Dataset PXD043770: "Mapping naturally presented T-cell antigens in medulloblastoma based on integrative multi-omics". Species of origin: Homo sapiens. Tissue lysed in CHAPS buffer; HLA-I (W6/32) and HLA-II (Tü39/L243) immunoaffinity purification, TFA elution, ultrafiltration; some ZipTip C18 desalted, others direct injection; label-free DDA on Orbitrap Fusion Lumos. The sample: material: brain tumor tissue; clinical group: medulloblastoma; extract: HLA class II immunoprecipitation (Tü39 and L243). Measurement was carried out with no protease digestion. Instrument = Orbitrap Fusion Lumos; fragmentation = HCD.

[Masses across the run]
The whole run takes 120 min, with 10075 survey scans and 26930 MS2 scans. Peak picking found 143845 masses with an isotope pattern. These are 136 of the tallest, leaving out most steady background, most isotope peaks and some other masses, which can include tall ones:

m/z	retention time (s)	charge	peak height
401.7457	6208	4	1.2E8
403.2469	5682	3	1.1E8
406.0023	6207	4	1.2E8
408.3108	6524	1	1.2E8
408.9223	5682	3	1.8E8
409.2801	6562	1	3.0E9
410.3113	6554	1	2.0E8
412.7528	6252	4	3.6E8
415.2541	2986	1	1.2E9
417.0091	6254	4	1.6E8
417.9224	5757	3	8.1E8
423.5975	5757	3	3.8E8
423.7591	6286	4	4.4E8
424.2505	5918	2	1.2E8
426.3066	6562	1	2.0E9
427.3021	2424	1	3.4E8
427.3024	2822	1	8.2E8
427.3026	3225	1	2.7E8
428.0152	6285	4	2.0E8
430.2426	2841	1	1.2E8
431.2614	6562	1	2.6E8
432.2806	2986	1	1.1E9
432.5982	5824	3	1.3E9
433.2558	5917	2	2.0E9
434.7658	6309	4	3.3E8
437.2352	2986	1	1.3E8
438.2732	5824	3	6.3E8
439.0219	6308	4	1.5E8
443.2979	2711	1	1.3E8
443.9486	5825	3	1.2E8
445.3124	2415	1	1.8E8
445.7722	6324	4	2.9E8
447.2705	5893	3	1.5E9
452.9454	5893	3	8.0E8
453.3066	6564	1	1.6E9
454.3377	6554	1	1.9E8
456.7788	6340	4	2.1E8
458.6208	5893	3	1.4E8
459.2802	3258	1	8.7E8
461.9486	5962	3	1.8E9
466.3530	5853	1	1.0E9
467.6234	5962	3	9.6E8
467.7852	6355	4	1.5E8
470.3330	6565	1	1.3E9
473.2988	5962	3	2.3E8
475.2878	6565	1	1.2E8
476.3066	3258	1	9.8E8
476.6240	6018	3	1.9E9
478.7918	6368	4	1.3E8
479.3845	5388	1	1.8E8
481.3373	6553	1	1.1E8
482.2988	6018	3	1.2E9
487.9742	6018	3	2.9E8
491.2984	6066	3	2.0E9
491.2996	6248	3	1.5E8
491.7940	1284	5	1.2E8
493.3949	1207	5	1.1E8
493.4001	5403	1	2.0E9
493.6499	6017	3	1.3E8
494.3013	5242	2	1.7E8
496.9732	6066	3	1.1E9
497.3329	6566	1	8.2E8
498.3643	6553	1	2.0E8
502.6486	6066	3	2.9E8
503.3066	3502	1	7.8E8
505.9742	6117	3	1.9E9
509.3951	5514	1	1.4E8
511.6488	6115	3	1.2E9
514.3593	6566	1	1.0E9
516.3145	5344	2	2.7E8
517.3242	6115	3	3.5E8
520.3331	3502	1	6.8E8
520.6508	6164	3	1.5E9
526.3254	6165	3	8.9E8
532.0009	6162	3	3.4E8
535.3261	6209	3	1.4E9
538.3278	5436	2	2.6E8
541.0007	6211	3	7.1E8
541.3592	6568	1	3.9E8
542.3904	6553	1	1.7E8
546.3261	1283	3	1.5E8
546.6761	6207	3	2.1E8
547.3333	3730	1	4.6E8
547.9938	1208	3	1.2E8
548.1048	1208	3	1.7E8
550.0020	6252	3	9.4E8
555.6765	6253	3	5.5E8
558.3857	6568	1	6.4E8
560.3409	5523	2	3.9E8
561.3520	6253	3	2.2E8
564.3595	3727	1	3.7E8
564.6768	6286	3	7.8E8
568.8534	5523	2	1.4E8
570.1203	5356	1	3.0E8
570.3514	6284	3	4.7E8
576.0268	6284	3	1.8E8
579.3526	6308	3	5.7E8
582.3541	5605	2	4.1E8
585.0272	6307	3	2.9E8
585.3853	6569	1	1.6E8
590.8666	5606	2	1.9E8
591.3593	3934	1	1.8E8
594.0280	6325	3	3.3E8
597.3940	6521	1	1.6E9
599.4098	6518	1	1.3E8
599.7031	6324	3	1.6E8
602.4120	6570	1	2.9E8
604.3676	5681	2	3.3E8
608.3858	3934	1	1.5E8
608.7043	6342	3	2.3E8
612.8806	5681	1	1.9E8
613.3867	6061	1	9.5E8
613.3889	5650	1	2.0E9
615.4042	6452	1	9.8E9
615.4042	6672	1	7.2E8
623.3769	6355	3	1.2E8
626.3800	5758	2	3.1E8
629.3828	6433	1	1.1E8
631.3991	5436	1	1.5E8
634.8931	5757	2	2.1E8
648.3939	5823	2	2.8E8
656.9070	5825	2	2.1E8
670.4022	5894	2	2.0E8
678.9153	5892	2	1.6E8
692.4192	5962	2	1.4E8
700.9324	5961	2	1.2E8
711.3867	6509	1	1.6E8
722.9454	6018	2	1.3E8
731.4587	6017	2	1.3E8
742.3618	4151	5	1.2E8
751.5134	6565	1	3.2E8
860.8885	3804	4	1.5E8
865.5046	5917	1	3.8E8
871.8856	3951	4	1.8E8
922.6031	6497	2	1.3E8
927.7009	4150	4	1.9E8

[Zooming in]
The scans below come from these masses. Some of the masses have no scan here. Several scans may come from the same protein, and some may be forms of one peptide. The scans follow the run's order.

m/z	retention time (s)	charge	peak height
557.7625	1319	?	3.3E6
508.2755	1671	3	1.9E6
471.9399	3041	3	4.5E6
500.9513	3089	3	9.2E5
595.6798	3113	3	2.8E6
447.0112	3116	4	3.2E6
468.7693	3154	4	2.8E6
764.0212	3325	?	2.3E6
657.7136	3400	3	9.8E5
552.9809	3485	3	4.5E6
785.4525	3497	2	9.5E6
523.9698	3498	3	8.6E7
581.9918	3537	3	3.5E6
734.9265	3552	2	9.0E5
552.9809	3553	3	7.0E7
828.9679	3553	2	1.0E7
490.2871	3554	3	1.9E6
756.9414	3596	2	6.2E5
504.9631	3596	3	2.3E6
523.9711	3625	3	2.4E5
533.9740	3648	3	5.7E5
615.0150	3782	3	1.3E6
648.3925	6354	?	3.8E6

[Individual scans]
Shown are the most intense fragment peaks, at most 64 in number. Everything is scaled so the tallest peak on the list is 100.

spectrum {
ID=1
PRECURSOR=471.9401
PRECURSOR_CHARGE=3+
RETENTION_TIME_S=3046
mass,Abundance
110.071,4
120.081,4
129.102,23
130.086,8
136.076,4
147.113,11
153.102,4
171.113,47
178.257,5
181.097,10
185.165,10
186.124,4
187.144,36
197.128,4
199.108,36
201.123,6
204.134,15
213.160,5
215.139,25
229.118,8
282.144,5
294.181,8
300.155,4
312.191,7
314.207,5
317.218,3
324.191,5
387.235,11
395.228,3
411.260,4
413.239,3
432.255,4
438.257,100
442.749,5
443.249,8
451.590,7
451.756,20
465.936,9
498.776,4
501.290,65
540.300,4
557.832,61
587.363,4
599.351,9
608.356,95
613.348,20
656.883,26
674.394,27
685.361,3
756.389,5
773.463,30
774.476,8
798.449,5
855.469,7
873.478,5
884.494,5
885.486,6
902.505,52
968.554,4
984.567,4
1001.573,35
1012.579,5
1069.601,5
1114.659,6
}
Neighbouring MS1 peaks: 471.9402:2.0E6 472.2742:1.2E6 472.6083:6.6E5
Ion assignments:
m/z 147.113: y1
m/z 204.134: y2
m/z 317.218: y3
m/z 587.363: y5
m/z 674.394: y6
m/z 773.463: y7
m/z 387.235: y7 2+
m/z 902.505: y8
m/z 451.756: y8 2+
m/z 1001.573: y9
m/z 501.290: y9 2+
m/z 1114.659: y10
m/z 557.832: y10 2+
m/z 608.356: y11 2+
m/z 656.883: y12 2+
m/z 438.257: y12 3+
m/z 199.108: b2
m/z 300.155: b3
m/z 413.239: b4
m/z 129.102: y1-H2O
m/z 130.086: y1-NH3
m/z 186.124: y2-H2O
m/z 884.494: y8-H2O
m/z 885.486: y8-NH3
m/z 442.749: y8-H2O 2+
m/z 599.351: y11-H2O 2+
m/z 181.097: b2-H2O
m/z 282.144: b3-H2O
m/z 395.228: b4-H2O
m/z 540.300: b10-H2O 2+
m/z 171.113: a2
m/z 465.936: precursor-H2O 3+
m/z 185.165: internal-LV-CO
m/z 187.144: internal-TL-CO
m/z 197.128: internal-TL-H2O
m/z 201.123: internal-VE-CO
m/z 213.160: internal-LV
m/z 215.139: internal-TL
m/z 229.118: internal-VE
m/z 294.181: internal-PTL-H2O
m/z 312.191: internal-PTL
m/z 314.207: internal-TLV
m/z 411.260: internal-PTLV
m/z 443.249: internal-TLVE
Potential peptides: {"TPTLVEVSRNLGK": 0.99}
Source protein: Albumin (ALB, P02768)

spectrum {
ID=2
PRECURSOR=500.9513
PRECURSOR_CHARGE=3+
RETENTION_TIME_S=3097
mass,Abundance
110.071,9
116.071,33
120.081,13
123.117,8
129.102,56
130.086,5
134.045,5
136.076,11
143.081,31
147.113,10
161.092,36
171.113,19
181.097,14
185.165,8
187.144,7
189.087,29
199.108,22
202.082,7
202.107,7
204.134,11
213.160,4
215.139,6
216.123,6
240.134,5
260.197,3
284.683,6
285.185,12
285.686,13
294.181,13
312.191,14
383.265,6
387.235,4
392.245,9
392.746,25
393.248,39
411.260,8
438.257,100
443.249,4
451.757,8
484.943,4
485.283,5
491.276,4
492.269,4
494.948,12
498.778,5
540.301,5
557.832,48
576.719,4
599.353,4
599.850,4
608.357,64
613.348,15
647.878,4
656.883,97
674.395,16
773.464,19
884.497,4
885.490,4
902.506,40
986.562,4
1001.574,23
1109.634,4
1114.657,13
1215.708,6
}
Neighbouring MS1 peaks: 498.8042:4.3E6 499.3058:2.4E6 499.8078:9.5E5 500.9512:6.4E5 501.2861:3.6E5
Compared with scan 1, this peptide measures about 87.03 Da heavier. Recurring here: scan 1's y8, y8 2+, y9, y10, y10 2+, y11 2+, y12 2+ and y12 3+.
Ion assignments:
m/z 147.113: y1
m/z 204.134: y2
m/z 674.395: y6
m/z 773.464: y7
m/z 387.235: y7 2+
m/z 902.506: y8
m/z 451.757: y8 2+
m/z 1001.574: y9
m/z 1114.657: y10
m/z 557.832: y10 2+
m/z 1215.708: y11
m/z 608.357: y11 2+
m/z 656.883: y12 2+
m/z 438.257: y12 3+
m/z 189.087: b2
m/z 129.102: y1-H2O
m/z 130.086: y1-NH3
m/z 884.497: y8-H2O
m/z 599.353: y11-H2O 2+
m/z 599.850: y11-NH3 2+
m/z 647.878: y12-H2O 2+
m/z 161.092: a2
m/z 494.948: precursor-H2O 3+
m/z 171.113: internal-LG
m/z 181.097: internal-TP-H2O
m/z 185.165: internal-LV-CO
m/z 187.144: internal-TL-CO
m/z 199.108: internal-TP
m/z 213.160: internal-LV
m/z 215.139: internal-TL
m/z 294.181: internal-PTL-H2O
m/z 312.191: internal-PTL
m/z 411.260: internal-PTLV
m/z 443.249: internal-TLVE
m/z 540.301: internal-PTLVE
Potential peptides: {"STPTLVEVSRNLGK": 0.99}
Source protein: Albumin (ALB, P02768)

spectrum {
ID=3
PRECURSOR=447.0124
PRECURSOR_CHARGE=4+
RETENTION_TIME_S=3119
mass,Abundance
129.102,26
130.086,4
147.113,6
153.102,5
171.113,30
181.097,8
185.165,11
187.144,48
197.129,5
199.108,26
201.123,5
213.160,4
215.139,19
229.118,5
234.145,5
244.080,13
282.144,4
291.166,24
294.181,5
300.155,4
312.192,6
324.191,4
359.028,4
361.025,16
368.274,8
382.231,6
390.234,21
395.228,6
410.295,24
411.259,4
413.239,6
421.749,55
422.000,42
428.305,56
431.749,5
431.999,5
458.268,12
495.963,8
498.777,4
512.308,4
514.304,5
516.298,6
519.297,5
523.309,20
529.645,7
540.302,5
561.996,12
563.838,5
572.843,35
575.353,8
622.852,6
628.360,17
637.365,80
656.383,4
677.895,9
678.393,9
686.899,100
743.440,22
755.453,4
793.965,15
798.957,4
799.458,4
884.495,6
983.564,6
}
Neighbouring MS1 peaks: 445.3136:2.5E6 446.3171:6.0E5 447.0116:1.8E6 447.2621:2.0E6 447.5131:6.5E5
Against scan 1, this peptide measures about 371.22 Da heavier. Shared peaks include scan 1's b2, b3, b4 and y1. Moved by the same mass, divided by the ion's charge: that scan's y2 to 575.353 (y6 here), y7 2+ to 572.843 (y11 2+ here), y8 2+ to 637.365 (y12 2+ here), y9 2+ to 686.899 (y13 2+ here), y10 2+ to 743.440 (y14 2+ here).
Ion assignments:
m/z 147.113: y1
m/z 234.145: y2
m/z 291.166: y3
m/z 390.234: y4
m/z 575.353: y6
m/z 523.309: y10 2+
m/z 572.843: y11 2+
m/z 382.231: y11 3+
m/z 637.365: y12 2+
m/z 686.899: y13 2+
m/z 458.268: y13 3+
m/z 743.440: y14 2+
m/z 495.963: y14 3+
m/z 793.965: y15 2+
m/z 529.645: y15 3+
m/z 561.996: y16 3+
m/z 421.749: y16 4+
m/z 199.108: b2
m/z 300.155: b3
m/z 413.239: b4
m/z 512.308: b5
m/z 129.102: y1-H2O
m/z 130.086: y1-NH3
m/z 514.304: y10-H2O 2+
m/z 563.838: y11-H2O 2+
m/z 628.360: y12-H2O 2+
m/z 677.895: y13-H2O 2+
m/z 181.097: b2-H2O
m/z 282.144: b3-H2O
m/z 395.228: b4-H2O
m/z 171.113: a2
m/z 185.165: internal-LV-CO
m/z 187.144: internal-TL-CO
m/z 197.129: internal-TL-H2O
m/z 201.123: internal-VE-CO
m/z 213.160: internal-LV
m/z 215.139: internal-TL
m/z 229.118: internal-VE
m/z 294.181: internal-PTL-H2O
m/z 312.192: internal-PTL
m/z 411.259: internal-PTLV
m/z 540.302: internal-PTLVE
m/z 422.000: y16 4+ 13C
m/z 678.393: y13-H2O 2+ 13C
Potential peptides: {"TPTLVEVSRNLGKVGSK": 0.99}
Source protein: Albumin (ALB, P02768)

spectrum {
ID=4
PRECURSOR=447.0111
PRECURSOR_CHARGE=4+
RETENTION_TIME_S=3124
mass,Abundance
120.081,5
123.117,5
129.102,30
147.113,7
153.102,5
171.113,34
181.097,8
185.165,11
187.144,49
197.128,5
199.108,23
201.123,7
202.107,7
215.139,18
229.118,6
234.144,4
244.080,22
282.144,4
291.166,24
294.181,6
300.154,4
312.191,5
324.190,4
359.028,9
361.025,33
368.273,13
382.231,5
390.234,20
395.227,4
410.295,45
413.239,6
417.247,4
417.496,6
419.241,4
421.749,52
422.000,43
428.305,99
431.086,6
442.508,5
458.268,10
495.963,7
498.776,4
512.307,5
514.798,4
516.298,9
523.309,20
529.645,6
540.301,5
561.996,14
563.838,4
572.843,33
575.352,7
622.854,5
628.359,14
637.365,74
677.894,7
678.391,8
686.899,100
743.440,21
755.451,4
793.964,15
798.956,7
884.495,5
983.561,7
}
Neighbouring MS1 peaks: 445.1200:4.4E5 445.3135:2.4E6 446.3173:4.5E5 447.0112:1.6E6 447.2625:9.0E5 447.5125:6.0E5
The same precursor as scan 3 and at about the same time. Shared peaks include that scan's y13 2+, y13 3+, y14 2+, y14 3+, y15 2+, y15 3+, y16 3+ and y16 4+.
Ion assignments:
m/z 147.113: y1
m/z 234.144: y2
m/z 291.166: y3
m/z 390.234: y4
m/z 575.352: y6
m/z 523.309: y10 2+
m/z 572.843: y11 2+
m/z 382.231: y11 3+
m/z 637.365: y12 2+
m/z 686.899: y13 2+
m/z 458.268: y13 3+
m/z 743.440: y14 2+
m/z 495.963: y14 3+
m/z 793.964: y15 2+
m/z 529.645: y15 3+
m/z 561.996: y16 3+
m/z 421.749: y16 4+
m/z 199.108: b2
m/z 300.154: b3
m/z 413.239: b4
m/z 512.307: b5
m/z 129.102: y1-H2O
m/z 514.798: y10-NH3 2+
m/z 563.838: y11-H2O 2+
m/z 628.359: y12-H2O 2+
m/z 677.894: y13-H2O 2+
m/z 678.391: y13-NH3 2+
m/z 181.097: b2-H2O
m/z 282.144: b3-H2O
m/z 395.227: b4-H2O
m/z 171.113: a2
m/z 442.508: precursor-H2O 4+
m/z 187.144: internal-TL-CO
m/z 197.128: internal-TL-H2O
m/z 201.123: internal-VE-CO
m/z 215.139: internal-TL
m/z 229.118: internal-VE
m/z 294.181: internal-PTL-H2O
m/z 312.191: internal-PTL
m/z 540.301: internal-PTLVE
m/z 422.000: y16 4+ 13C
Potential peptides: {"TPTLVEVSRNLGKVGSK": 0.99}
Source protein: Albumin (ALB, P02768)

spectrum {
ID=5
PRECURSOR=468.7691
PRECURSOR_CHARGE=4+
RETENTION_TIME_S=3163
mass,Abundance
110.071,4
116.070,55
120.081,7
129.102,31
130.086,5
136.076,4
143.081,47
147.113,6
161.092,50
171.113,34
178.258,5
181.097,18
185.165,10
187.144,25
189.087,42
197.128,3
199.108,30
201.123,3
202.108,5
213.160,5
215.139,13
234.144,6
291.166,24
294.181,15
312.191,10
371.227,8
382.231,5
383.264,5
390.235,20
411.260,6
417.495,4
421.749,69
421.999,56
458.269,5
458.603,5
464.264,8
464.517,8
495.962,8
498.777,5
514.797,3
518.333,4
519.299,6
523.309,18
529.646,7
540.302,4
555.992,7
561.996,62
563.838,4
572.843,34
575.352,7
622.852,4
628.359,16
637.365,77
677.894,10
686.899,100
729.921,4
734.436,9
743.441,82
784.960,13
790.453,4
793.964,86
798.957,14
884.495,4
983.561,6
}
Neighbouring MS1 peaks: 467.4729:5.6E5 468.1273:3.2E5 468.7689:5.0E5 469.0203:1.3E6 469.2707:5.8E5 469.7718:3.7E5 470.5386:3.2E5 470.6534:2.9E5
Against scan 3, the neutral mass is about 87.03 Da heavier. The peaks in common include that scan's y13 2+, y13 3+, y14 2+, y14 3+, y15 2+, y15 3+, y16 3+ and y16 4+.
Ion assignments:
m/z 147.113: y1
m/z 234.144: y2
m/z 291.166: y3
m/z 390.235: y4
m/z 518.333: y5
m/z 575.352: y6
m/z 523.309: y10 2+
m/z 572.843: y11 2+
m/z 382.231: y11 3+
m/z 637.365: y12 2+
m/z 686.899: y13 2+
m/z 458.269: y13 3+
m/z 743.441: y14 2+
m/z 495.962: y14 3+
m/z 793.964: y15 2+
m/z 529.646: y15 3+
m/z 561.996: y16 3+
m/z 421.749: y16 4+
m/z 189.087: b2
m/z 129.102: y1-H2O
m/z 130.086: y1-NH3
m/z 514.797: y10-NH3 2+
m/z 563.838: y11-H2O 2+
m/z 628.359: y12-H2O 2+
m/z 677.894: y13-H2O 2+
m/z 734.436: y14-H2O 2+
m/z 784.960: y15-H2O 2+
m/z 884.495: y17-NH3 2+
m/z 161.092: a2
m/z 464.264: precursor-H2O 4+
m/z 464.517: precursor-NH3 4+
m/z 171.113: internal-LG
m/z 181.097: internal-TP-H2O
m/z 185.165: internal-LV-CO
m/z 187.144: internal-TL-CO
m/z 197.128: internal-TL-H2O
m/z 199.108: internal-TP
m/z 213.160: internal-LV
m/z 215.139: internal-TL
m/z 294.181: internal-PTL-H2O
m/z 312.191: internal-PTL
m/z 411.260: internal-PTLV
m/z 540.302: internal-PTLVE
m/z 421.999: y16 4+ 13C
m/z 458.603: y13 3+ 13C
Potential peptides: {"STPTLVEVSRNLGKVGSK": 0.99}
Source protein: Albumin (ALB, P02768)

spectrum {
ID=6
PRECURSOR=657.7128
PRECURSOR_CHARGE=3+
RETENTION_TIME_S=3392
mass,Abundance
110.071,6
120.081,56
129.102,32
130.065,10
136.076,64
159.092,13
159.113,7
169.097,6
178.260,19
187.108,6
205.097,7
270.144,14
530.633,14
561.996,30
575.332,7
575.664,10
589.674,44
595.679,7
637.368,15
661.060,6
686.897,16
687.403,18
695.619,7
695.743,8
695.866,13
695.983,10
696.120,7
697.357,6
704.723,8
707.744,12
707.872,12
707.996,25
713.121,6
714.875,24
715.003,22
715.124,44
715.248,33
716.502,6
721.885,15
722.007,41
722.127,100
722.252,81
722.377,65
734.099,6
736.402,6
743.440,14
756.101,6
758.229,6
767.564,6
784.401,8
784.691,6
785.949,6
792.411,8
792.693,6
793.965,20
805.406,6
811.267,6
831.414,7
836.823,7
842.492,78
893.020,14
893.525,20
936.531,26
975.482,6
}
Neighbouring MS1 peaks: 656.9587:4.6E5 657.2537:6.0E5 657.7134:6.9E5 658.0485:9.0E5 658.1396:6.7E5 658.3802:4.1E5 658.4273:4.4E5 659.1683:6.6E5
Against scan 5, the neutral mass is about 99.07 Da heavier. Shared peaks include that scan's y12 2+, y13 2+, y14 2+, y15 2+ and y16 3+.
Ion assignments:
m/z 637.368: y12 2+
m/z 686.897: y13 2+
m/z 743.440: y14 2+
m/z 793.965: y15 2+
m/z 842.492: y16 2+
m/z 561.996: y16 3+
m/z 893.020: y17 2+
m/z 595.679: y17 3+
m/z 936.531: y18 2+
m/z 187.108: b2
m/z 129.102: y1-H2O
m/z 169.097: b2-H2O
m/z 270.144: b3-H2O
m/z 159.113: a2
m/z 687.403: y13 2+ 13C
m/z 893.525: y17 2+ 13C
Potential peptides: {"VSTPTLVEVSRNLGKVGSK": 0.90}
Source protein: Albumin (ALB, P02768)

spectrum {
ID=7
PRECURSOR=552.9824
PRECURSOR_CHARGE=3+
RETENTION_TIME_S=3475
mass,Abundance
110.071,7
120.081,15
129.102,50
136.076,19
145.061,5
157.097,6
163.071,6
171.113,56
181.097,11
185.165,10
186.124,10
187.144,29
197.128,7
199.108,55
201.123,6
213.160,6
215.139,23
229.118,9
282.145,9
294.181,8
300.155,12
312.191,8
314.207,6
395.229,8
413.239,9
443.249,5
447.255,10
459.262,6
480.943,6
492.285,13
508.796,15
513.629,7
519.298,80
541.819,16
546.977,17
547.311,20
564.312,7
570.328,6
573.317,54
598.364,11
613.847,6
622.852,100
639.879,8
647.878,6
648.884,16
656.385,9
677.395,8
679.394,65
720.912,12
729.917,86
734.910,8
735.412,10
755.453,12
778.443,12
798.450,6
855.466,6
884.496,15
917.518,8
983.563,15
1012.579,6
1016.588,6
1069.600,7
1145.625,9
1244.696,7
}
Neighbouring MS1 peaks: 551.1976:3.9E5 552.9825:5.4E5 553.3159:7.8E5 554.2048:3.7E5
Against scan 4, the neutral mass is about 128.09 Da lighter. Shared peaks include that scan's b2, b3 and b4. Moved by the same mass, divided by the ion's charge: that scan's y3 to 163.071 (y2 here), y6 to 447.255 (y5 here), y10 2+ to 459.262 (y9 2+ here), y11 2+ to 508.796 (y10 2+ here), y12 2+ to 573.317 (y11 2+ here).
Ion assignments:
m/z 163.071: y2
m/z 447.255: y5
m/z 917.518: y9
m/z 459.262: y9 2+
m/z 1016.588: y10
m/z 508.796: y10 2+
m/z 1145.625: y11
m/z 573.317: y11 2+
m/z 1244.696: y12
m/z 622.852: y12 2+
m/z 679.394: y13 2+
m/z 729.917: y14 2+
m/z 778.443: y15 2+
m/z 519.298: y15 3+
m/z 199.108: b2
m/z 300.155: b3
m/z 413.239: b4
m/z 492.285: b9 2+
m/z 145.061: y2-H2O
m/z 564.312: y11-H2O 2+
m/z 613.847: y12-H2O 2+
m/z 720.912: y14-H2O 2+
m/z 181.097: b2-H2O
m/z 282.145: b3-H2O
m/z 395.229: b4-H2O
m/z 171.113: a2
m/z 546.977: precursor-H2O 3+
m/z 547.311: precursor-NH3 3+
m/z 129.102: internal-VG-CO
m/z 157.097: internal-VG
m/z 185.165: internal-LV-CO
m/z 186.124: internal-GK
m/z 187.144: internal-TL-CO
m/z 197.128: internal-TL-H2O
m/z 201.123: internal-VE-CO
m/z 213.160: internal-LV
m/z 215.139: internal-TL
m/z 229.118: internal-VE
m/z 294.181: internal-PTL-H2O
m/z 312.191: internal-PTL
m/z 314.207: internal-TLV
m/z 443.249: internal-TLVE
Potential peptides: {"TPTLVEVSRNLGKVGS": 0.99}
Source protein: Albumin (ALB, P02768)

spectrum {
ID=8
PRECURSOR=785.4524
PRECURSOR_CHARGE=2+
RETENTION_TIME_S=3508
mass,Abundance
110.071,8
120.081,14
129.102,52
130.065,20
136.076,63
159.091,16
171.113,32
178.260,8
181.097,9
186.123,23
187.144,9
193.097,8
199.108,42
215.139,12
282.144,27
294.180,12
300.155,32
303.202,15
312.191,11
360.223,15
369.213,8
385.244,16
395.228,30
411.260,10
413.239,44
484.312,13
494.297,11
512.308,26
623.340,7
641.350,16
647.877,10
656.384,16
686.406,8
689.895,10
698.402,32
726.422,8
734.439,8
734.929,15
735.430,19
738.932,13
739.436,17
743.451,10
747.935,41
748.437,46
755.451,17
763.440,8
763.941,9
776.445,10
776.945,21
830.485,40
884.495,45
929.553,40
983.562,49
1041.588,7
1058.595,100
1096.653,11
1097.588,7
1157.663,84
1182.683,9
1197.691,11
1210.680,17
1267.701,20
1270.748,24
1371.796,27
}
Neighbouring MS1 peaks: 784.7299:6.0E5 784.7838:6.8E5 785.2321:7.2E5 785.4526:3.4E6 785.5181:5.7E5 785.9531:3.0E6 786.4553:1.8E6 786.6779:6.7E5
Against scan 7, the neutral mass is about 87.04 Da lighter. Recurring here: scan 7's b2, b3 and b4. Shifted by that mass: that scan's y5 to 360.223 (y4 here), y9 to 830.485 (y8 here), y10 to 929.553 (y9 here), y11 to 1058.595 (y10 here), y12 to 1157.663 (y11 here).
Ion assignments:
m/z 303.202: y3
m/z 360.223: y4
m/z 743.451: y7
m/z 830.485: y8
m/z 929.553: y9
m/z 1058.595: y10
m/z 1157.663: y11
m/z 1270.748: y12
m/z 1371.796: y13
m/z 686.406: y13 2+
m/z 734.929: y14 2+
m/z 199.108: b2
m/z 300.155: b3
m/z 413.239: b4
m/z 512.308: b5
m/z 641.350: b6
m/z 1097.588: b10
m/z 1210.680: b11
m/z 1267.701: b12
m/z 698.402: b13 2+
m/z 747.935: b14 2+
m/z 726.422: y7-NH3
m/z 181.097: b2-H2O
m/z 282.144: b3-H2O
m/z 395.228: b4-H2O
m/z 494.297: b5-H2O
m/z 623.340: b6-H2O
m/z 738.932: b14-H2O 2+
m/z 171.113: a2
m/z 385.244: a4
m/z 484.312: a5
m/z 1182.683: a11
m/z 776.445: precursor-H2O 2+
m/z 776.945: precursor-NH3 2+
m/z 186.123: internal-GK
m/z 187.144: internal-TL-CO
m/z 215.139: internal-TL
m/z 294.180: internal-PTL-H2O
m/z 312.191: internal-PTL
m/z 411.260: internal-PTLV
m/z 735.430: y14 2+ 13C
m/z 739.436: b14-H2O 2+ 13C
m/z 748.437: b14 2+ 13C
Potential peptides: {"TPTLVEVSRNLGKVG": 0.99}
Source protein: Albumin (ALB, P02768)

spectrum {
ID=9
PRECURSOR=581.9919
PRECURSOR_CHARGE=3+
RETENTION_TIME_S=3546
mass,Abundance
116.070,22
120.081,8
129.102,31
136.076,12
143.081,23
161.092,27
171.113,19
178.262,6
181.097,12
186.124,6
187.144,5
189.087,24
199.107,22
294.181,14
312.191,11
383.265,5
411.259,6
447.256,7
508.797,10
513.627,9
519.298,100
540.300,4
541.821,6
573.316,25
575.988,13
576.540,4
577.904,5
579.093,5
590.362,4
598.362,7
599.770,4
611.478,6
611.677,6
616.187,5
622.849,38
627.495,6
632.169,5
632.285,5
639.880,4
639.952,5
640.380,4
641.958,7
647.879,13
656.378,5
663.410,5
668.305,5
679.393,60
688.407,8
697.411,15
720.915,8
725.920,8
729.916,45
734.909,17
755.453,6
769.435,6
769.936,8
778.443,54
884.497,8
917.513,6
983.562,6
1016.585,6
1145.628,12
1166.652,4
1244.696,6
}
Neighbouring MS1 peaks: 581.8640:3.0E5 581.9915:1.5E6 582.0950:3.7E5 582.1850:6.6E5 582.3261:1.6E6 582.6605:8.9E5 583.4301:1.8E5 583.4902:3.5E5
Against scan 7, the neutral mass is about 87.03 Da heavier. The peaks in common include scan 7's y11, y11 2+, y12, y12 2+, y13 2+, y14 2+, y15 2+ and y15 3+.
Ion assignments:
m/z 447.256: y5
m/z 917.513: y9
m/z 1016.585: y10
m/z 508.797: y10 2+
m/z 1145.628: y11
m/z 573.316: y11 2+
m/z 1244.696: y12
m/z 622.849: y12 2+
m/z 679.393: y13 2+
m/z 729.916: y14 2+
m/z 778.443: y15 2+
m/z 519.298: y15 3+
m/z 189.087: b2
m/z 656.378: y7-H2O
m/z 720.915: y14-H2O 2+
m/z 769.435: y15-H2O 2+
m/z 769.936: y15-NH3 2+
m/z 161.092: a2
m/z 575.988: precursor-H2O 3+
m/z 171.113: internal-LG
m/z 181.097: internal-TP-H2O
m/z 186.124: internal-GK
m/z 199.107: internal-TP
m/z 294.181: internal-PTL-H2O
m/z 312.191: internal-PTL
m/z 411.259: internal-PTLV
m/z 540.300: internal-PTLVE
Potential peptides: {"STPTLVEVSRNLGKVGS": 0.99}
Source protein: Albumin (ALB, P02768)

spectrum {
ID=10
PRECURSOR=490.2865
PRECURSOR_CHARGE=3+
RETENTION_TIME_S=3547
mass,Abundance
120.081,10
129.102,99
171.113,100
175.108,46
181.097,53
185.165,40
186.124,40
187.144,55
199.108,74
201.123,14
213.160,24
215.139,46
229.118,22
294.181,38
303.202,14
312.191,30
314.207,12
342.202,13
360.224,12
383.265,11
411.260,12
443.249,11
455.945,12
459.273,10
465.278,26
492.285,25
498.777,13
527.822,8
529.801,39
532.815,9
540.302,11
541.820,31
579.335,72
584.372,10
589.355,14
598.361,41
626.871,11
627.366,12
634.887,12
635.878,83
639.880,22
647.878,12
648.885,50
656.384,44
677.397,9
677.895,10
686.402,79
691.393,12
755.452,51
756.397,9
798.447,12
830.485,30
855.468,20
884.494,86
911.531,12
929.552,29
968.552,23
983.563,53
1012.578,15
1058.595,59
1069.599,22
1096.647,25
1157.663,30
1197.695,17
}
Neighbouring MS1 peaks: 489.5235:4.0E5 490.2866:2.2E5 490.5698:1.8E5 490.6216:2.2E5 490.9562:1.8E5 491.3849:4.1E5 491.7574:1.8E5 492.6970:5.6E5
Relative to scan 8, the neutral mass is about 101.05 Da lighter. Recurring here: that scan's y3, y4, y8, y9, y10, y11 and y13 2+. Shifted by that mass, divided by the ion's charge: scan 8's b3 to 199.108 (b2 here), b4 to 312.191 (b3 here), b5 to 411.260 (b4 here), b6 to 540.302 (b5 here), b13 2+ to 647.878 (b12 2+ here).
Ion assignments:
m/z 175.108: y2
m/z 303.202: y3
m/z 360.224: y4
m/z 294.181: y6 2+
m/z 830.485: y8
m/z 929.552: y9
m/z 465.278: y9 2+
m/z 1058.595: y10
m/z 529.801: y10 2+
m/z 1157.663: y11
m/z 579.335: y11 2+
m/z 635.878: y12 2+
m/z 686.402: y13 2+
m/z 199.108: b2
m/z 312.191: b3
m/z 411.260: b4
m/z 540.302: b5
m/z 498.777: b9 2+
m/z 647.878: b12 2+
m/z 626.871: y12-H2O 2+
m/z 627.366: y12-NH3 2+
m/z 677.397: y13-H2O 2+
m/z 181.097: b2-H2O
m/z 171.113: a2
m/z 383.265: a4
m/z 185.165: internal-LV-CO
m/z 186.124: internal-GK
m/z 187.144: internal-TL-CO
m/z 201.123: internal-VE-CO
m/z 213.160: internal-LV
m/z 215.139: internal-TL
m/z 229.118: internal-VE
m/z 314.207: internal-TLV
m/z 342.202: internal-LVE
m/z 443.249: internal-TLVE
m/z 677.895: y13-H2O 2+ 13C
Potential peptides: {"PTLVEVSRNLGKVG": 0.99}
Source protein: Albumin (ALB, P02768)

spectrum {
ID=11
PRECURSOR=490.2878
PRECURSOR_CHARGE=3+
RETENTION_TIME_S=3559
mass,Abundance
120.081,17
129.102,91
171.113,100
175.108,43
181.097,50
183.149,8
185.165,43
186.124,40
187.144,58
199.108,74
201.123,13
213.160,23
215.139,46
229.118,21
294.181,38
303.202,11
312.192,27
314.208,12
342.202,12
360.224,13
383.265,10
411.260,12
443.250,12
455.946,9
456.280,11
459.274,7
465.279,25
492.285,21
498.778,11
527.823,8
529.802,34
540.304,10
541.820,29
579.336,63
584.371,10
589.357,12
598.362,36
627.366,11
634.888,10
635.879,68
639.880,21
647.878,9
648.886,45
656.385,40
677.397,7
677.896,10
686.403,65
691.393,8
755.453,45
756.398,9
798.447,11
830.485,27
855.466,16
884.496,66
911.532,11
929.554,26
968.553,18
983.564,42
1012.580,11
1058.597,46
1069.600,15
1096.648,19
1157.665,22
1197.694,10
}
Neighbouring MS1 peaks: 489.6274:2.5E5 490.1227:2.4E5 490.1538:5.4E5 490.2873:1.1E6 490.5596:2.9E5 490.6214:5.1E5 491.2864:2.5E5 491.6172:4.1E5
The same precursor as scan 10 and at about the same time. Shared peaks include scan 10's y9, y9 2+, y10, y10 2+, y11, y11 2+, y12 2+ and y13 2+.
Ion assignments:
m/z 175.108: y2
m/z 303.202: y3
m/z 360.224: y4
m/z 294.181: y6 2+
m/z 830.485: y8
m/z 929.554: y9
m/z 465.279: y9 2+
m/z 1058.597: y10
m/z 529.802: y10 2+
m/z 1157.665: y11
m/z 579.336: y11 2+
m/z 635.879: y12 2+
m/z 686.403: y13 2+
m/z 199.108: b2
m/z 312.192: b3
m/z 411.260: b4
m/z 540.304: b5
m/z 498.778: b9 2+
m/z 647.878: b12 2+
m/z 456.280: y5-NH3
m/z 627.366: y12-NH3 2+
m/z 677.397: y13-H2O 2+
m/z 181.097: b2-H2O
m/z 171.113: a2
m/z 383.265: a4
m/z 185.165: internal-LV-CO
m/z 186.124: internal-GK
m/z 187.144: internal-TL-CO
m/z 201.123: internal-VE-CO
m/z 213.160: internal-LV
m/z 215.139: internal-TL
m/z 229.118: internal-VE
m/z 314.208: internal-TLV
m/z 342.202: internal-LVE
m/z 443.250: internal-TLVE
m/z 677.896: y13-H2O 2+ 13C
Potential peptides: {"PTLVEVSRNLGKVG": 0.99}
Source protein: Albumin (ALB, P02768)

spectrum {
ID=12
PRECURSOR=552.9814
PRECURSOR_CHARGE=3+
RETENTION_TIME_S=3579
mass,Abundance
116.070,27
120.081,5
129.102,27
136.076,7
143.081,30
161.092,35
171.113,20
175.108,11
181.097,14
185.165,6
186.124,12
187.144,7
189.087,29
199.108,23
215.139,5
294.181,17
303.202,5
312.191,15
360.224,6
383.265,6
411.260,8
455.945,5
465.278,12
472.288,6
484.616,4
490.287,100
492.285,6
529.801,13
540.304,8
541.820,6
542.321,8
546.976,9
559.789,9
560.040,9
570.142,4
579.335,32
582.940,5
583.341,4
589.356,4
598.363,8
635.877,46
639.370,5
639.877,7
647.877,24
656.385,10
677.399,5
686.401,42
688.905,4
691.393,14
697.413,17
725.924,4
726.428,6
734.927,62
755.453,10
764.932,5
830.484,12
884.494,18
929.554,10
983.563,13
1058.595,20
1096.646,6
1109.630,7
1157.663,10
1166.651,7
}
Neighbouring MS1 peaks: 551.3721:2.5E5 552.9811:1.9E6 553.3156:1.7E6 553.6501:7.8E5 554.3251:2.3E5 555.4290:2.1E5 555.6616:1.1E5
Compared with scan 9, this peptide measures about 87.03 Da lighter. Recurring here: scan 9's b2. Shifted by that mass, divided by the ion's charge: that scan's y5 to 360.224 (y4 here), y9 to 830.484 (y8 here), y10 to 929.554 (y9 here), y10 2+ to 465.278 (y9 2+ here), y11 to 1058.595 (y10 here).
Ion assignments:
m/z 175.108: y2
m/z 303.202: y3
m/z 360.224: y4
m/z 294.181: y6 2+
m/z 830.484: y8
m/z 929.554: y9
m/z 465.278: y9 2+
m/z 1058.595: y10
m/z 529.801: y10 2+
m/z 1157.663: y11
m/z 579.335: y11 2+
m/z 635.877: y12 2+
m/z 686.401: y13 2+
m/z 734.927: y14 2+
m/z 490.287: y14 3+
m/z 189.087: b2
m/z 726.428: y7-NH3
m/z 677.399: y13-H2O 2+
m/z 725.924: y14-H2O 2+
m/z 161.092: a2
m/z 546.976: precursor-H2O 3+
m/z 171.113: internal-LG
m/z 181.097: internal-TP-H2O
m/z 186.124: internal-GK
m/z 187.144: internal-TL-CO
m/z 199.108: internal-TP
m/z 215.139: internal-TL
m/z 312.191: internal-PTL
m/z 411.260: internal-PTLV
m/z 540.304: internal-PTLVE
m/z 639.370: internal-PTLVEV
Potential peptides: {"STPTLVEVSRNLGKVG": 0.99}
Source protein: Albumin (ALB, P02768)

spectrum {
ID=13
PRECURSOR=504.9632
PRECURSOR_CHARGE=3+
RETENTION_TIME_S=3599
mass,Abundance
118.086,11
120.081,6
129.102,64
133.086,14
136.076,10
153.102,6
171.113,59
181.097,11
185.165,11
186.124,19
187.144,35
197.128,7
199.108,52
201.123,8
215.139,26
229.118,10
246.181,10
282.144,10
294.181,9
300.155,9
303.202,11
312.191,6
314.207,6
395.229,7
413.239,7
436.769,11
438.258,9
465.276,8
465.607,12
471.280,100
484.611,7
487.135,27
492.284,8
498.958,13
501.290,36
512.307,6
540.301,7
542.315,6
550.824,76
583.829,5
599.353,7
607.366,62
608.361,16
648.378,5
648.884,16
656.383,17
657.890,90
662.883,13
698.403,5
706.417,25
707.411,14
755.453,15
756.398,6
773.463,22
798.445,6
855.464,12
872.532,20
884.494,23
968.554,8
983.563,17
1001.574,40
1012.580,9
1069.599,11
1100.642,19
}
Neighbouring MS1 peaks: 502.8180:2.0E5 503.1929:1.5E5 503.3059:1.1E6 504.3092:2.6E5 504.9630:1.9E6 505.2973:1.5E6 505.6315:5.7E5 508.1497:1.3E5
Relative to scan 8, the neutral mass is about 57.02 Da lighter. Shared peaks include that scan's b2, b3, b4, b5 and b13 2+. Moved by the same mass: that scan's y3 to 246.181 (y2 here), y4 to 303.202 (y3 here), y8 to 773.463 (y7 here), y9 to 872.532 (y8 here), y10 to 1001.574 (y9 here).
Ion assignments:
m/z 118.086: y1
m/z 246.181: y2
m/z 303.202: y3
m/z 773.463: y7
m/z 872.532: y8
m/z 436.769: y8 2+
m/z 1001.574: y9
m/z 501.290: y9 2+
m/z 1100.642: y10
m/z 550.824: y10 2+
m/z 607.366: y11 2+
m/z 657.890: y12 2+
m/z 706.417: y13 2+
m/z 471.280: y13 3+
m/z 199.108: b2
m/z 300.155: b3
m/z 413.239: b4
m/z 512.307: b5
m/z 492.284: b9 2+
m/z 698.403: b13 2+
m/z 755.453: y7-H2O
m/z 542.315: y10-NH3 2+
m/z 648.884: y12-H2O 2+
m/z 181.097: b2-H2O
m/z 282.144: b3-H2O
m/z 395.229: b4-H2O
m/z 540.301: b10-H2O 2+
m/z 171.113: a2
m/z 498.958: precursor-H2O 3+
m/z 186.124: internal-GK
m/z 187.144: internal-TL-CO
m/z 197.128: internal-TL-H2O
m/z 201.123: internal-VE-CO
m/z 215.139: internal-TL
m/z 229.118: internal-VE
m/z 294.181: internal-PTL-H2O
m/z 312.191: internal-PTL
m/z 314.207: internal-TLV
Potential peptides: {"TPTLVEVSRNLGKV": 0.99}
Source protein: Albumin (ALB, P02768)

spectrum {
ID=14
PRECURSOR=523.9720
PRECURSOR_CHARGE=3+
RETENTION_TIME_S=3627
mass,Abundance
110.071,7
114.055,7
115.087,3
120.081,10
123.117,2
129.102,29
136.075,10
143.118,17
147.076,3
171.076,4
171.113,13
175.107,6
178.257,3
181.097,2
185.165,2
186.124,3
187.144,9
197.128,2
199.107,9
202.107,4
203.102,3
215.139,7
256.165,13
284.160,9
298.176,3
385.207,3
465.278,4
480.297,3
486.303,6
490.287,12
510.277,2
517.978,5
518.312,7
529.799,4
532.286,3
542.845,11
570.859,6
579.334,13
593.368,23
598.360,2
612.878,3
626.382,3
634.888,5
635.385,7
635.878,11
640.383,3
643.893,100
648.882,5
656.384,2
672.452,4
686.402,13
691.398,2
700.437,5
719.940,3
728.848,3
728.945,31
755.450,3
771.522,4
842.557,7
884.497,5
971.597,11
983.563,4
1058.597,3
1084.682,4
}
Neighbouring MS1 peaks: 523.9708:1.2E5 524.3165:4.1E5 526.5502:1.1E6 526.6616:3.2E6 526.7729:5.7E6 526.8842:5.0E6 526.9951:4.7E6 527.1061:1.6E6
The same neutral mass as scan 8, at another charge, but 2 min later. Shared peaks include that scan's b2, y10 and y13 2+.
Ion assignments:
m/z 175.107: y2
m/z 465.278: y9 2+
m/z 1058.597: y10
m/z 529.799: y10 2+
m/z 579.334: y11 2+
m/z 635.878: y12 2+
m/z 686.402: y13 2+
m/z 490.287: y14 3+
m/z 199.107: b2
m/z 181.097: b2-H2O
m/z 171.113: a2
Potential peptides: {"TPTLVEVSRNLGKVG": 0.99}
Source protein: Albumin (ALB, P02768)

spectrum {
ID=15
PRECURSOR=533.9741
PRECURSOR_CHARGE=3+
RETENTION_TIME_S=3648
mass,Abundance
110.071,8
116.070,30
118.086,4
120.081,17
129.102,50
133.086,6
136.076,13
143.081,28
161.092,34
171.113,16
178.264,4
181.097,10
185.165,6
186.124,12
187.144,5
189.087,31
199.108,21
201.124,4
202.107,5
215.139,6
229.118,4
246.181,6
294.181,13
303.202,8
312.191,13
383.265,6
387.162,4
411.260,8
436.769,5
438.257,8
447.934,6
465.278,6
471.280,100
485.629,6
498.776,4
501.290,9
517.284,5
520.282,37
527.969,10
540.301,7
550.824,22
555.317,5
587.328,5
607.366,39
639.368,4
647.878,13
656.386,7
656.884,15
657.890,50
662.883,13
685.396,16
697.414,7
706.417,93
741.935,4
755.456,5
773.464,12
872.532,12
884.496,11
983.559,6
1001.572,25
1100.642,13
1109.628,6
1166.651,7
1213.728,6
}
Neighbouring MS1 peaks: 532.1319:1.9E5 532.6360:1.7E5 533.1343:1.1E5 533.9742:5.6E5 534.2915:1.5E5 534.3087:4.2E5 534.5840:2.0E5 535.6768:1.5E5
Against scan 12, the neutral mass is about 57.02 Da lighter. The peaks in common include that scan's b2. Shifted by that mass: that scan's y2 to 118.086 (y1 here), y3 to 246.181 (y2 here), y4 to 303.202 (y3 here), y8 to 773.464 (y7 here), y9 to 872.532 (y8 here).
Ion assignments:
m/z 118.086: y1
m/z 246.181: y2
m/z 303.202: y3
m/z 773.464: y7
m/z 872.532: y8
m/z 436.769: y8 2+
m/z 1001.572: y9
m/z 501.290: y9 2+
m/z 1100.642: y10
m/z 550.824: y10 2+
m/z 1213.728: y11
m/z 607.366: y11 2+
m/z 657.890: y12 2+
m/z 706.417: y13 2+
m/z 471.280: y13 3+
m/z 189.087: b2
m/z 755.456: y7-H2O
m/z 983.559: y9-H2O
m/z 697.414: y13-H2O 2+
m/z 161.092: a2
m/z 527.969: precursor-H2O 3+
m/z 171.113: internal-LG
m/z 181.097: internal-TP-H2O
m/z 186.124: internal-GK
m/z 187.144: internal-TL-CO
m/z 199.108: internal-TP
m/z 201.124: internal-VE-CO
m/z 215.139: internal-TL
m/z 229.118: internal-VE
m/z 294.181: internal-PTL-H2O
m/z 312.191: internal-PTL
m/z 411.260: internal-PTLV
m/z 540.301: internal-PTLVE
m/z 639.368: internal-PTLVEV
Potential peptides: {"STPTLVEVSRNLGKV": 0.99}
Source protein: Albumin (ALB, P02768)

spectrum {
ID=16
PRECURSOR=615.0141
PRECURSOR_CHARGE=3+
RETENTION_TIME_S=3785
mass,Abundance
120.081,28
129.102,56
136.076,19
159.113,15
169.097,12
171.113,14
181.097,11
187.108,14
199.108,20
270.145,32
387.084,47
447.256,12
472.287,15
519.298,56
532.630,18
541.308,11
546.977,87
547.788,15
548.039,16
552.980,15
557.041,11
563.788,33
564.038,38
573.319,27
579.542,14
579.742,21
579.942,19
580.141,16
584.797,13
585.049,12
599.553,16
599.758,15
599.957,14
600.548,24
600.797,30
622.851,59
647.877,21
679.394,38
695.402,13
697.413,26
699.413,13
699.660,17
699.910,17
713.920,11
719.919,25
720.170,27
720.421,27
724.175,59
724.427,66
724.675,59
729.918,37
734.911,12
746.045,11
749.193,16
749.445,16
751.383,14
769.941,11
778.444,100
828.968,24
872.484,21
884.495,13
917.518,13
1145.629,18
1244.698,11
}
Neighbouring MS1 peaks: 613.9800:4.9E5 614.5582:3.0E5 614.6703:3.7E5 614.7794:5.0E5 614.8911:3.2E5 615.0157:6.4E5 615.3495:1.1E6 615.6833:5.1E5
Relative to scan 9, this peptide measures about 99.07 Da heavier. The peaks in common include scan 9's y11, y11 2+, y12, y12 2+, y13 2+, y14 2+, y15 2+ and y15 3+.
Ion assignments:
m/z 447.256: y5
m/z 917.518: y9
m/z 1145.629: y11
m/z 573.319: y11 2+
m/z 1244.698: y12
m/z 622.851: y12 2+
m/z 679.394: y13 2+
m/z 729.918: y14 2+
m/z 778.444: y15 2+
m/z 519.298: y15 3+
m/z 828.968: y16 2+
m/z 552.980: y16 3+
m/z 872.484: y17 2+
m/z 187.108: b2
m/z 169.097: b2-H2O
m/z 270.145: b3-H2O
m/z 159.113: a2
Potential peptides: {"VSTPTLVEVSRNLGKVGS": 0.99}
Source protein: Albumin (ALB, P02768)

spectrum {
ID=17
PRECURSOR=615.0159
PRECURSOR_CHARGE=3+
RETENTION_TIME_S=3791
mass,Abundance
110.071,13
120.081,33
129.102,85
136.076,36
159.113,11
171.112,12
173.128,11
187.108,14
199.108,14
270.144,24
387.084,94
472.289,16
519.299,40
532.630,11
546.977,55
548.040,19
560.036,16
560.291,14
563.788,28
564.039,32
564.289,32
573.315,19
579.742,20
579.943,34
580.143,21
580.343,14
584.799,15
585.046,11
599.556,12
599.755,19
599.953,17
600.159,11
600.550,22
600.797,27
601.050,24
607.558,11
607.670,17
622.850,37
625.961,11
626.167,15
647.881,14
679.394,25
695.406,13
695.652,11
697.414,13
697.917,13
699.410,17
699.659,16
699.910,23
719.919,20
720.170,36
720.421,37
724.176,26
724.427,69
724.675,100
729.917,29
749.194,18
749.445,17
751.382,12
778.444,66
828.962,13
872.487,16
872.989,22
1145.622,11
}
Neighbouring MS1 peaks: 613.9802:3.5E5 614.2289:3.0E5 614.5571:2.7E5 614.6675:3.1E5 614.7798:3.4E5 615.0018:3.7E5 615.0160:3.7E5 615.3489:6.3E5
Same precursor as scan 16 and at about the same time. Recurring here: scan 16's y11 2+, y12 2+, y13 2+, y14 2+, y15 2+, y15 3+, y16 2+ and y17 2+.
Ion assignments:
m/z 1145.622: y11
m/z 573.315: y11 2+
m/z 622.850: y12 2+
m/z 679.394: y13 2+
m/z 729.917: y14 2+
m/z 778.444: y15 2+
m/z 519.299: y15 3+
m/z 828.962: y16 2+
m/z 872.487: y17 2+
m/z 187.108: b2
m/z 270.144: b3-H2O
m/z 159.113: a2
m/z 872.989: y17 2+ 13C
Potential peptides: {"VSTPTLVEVSRNLGKVGS": 0.90}
Source protein: Albumin (ALB, P02768)

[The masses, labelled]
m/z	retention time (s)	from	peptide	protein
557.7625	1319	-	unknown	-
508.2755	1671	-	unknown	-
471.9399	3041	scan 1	TPTLVEVSRNLGK	ALB
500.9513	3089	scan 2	STPTLVEVSRNLGK	ALB
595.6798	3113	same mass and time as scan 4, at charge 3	TPTLVEVSRNLGKVGSK	ALB
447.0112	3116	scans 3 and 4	TPTLVEVSRNLGKVGSK	ALB
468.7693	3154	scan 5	STPTLVEVSRNLGKVGSK	ALB
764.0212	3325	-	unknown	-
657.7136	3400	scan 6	VSTPTLVEVSRNLGKVGSK	ALB
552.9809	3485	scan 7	TPTLVEVSRNLGKVGS	ALB
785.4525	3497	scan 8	TPTLVEVSRNLGKVG	ALB
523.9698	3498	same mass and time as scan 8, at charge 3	TPTLVEVSRNLGKVG	ALB
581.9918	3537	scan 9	STPTLVEVSRNLGKVGS	ALB
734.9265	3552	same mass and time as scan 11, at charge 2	PTLVEVSRNLGKVG	ALB
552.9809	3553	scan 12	STPTLVEVSRNLGKVG	ALB
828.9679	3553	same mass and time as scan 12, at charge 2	STPTLVEVSRNLGKVG	ALB
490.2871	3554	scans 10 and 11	PTLVEVSRNLGKVG	ALB
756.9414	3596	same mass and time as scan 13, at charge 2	TPTLVEVSRNLGKV	ALB
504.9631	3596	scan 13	TPTLVEVSRNLGKV	ALB
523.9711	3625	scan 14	TPTLVEVSRNLGKVG	ALB
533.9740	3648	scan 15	STPTLVEVSRNLGKV	ALB
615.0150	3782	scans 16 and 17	VSTPTLVEVSRNLGKVGS	ALB
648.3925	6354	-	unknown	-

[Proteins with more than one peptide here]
- Scans 1, 2, 3, 4, 5, 6, 7, 8, 9, 10, 11, 12, 13, 14, 15, 16 and 17: 13 peptides of Albumin (ALB, P02768). These scans cover residues 442-460 of its 609 residues.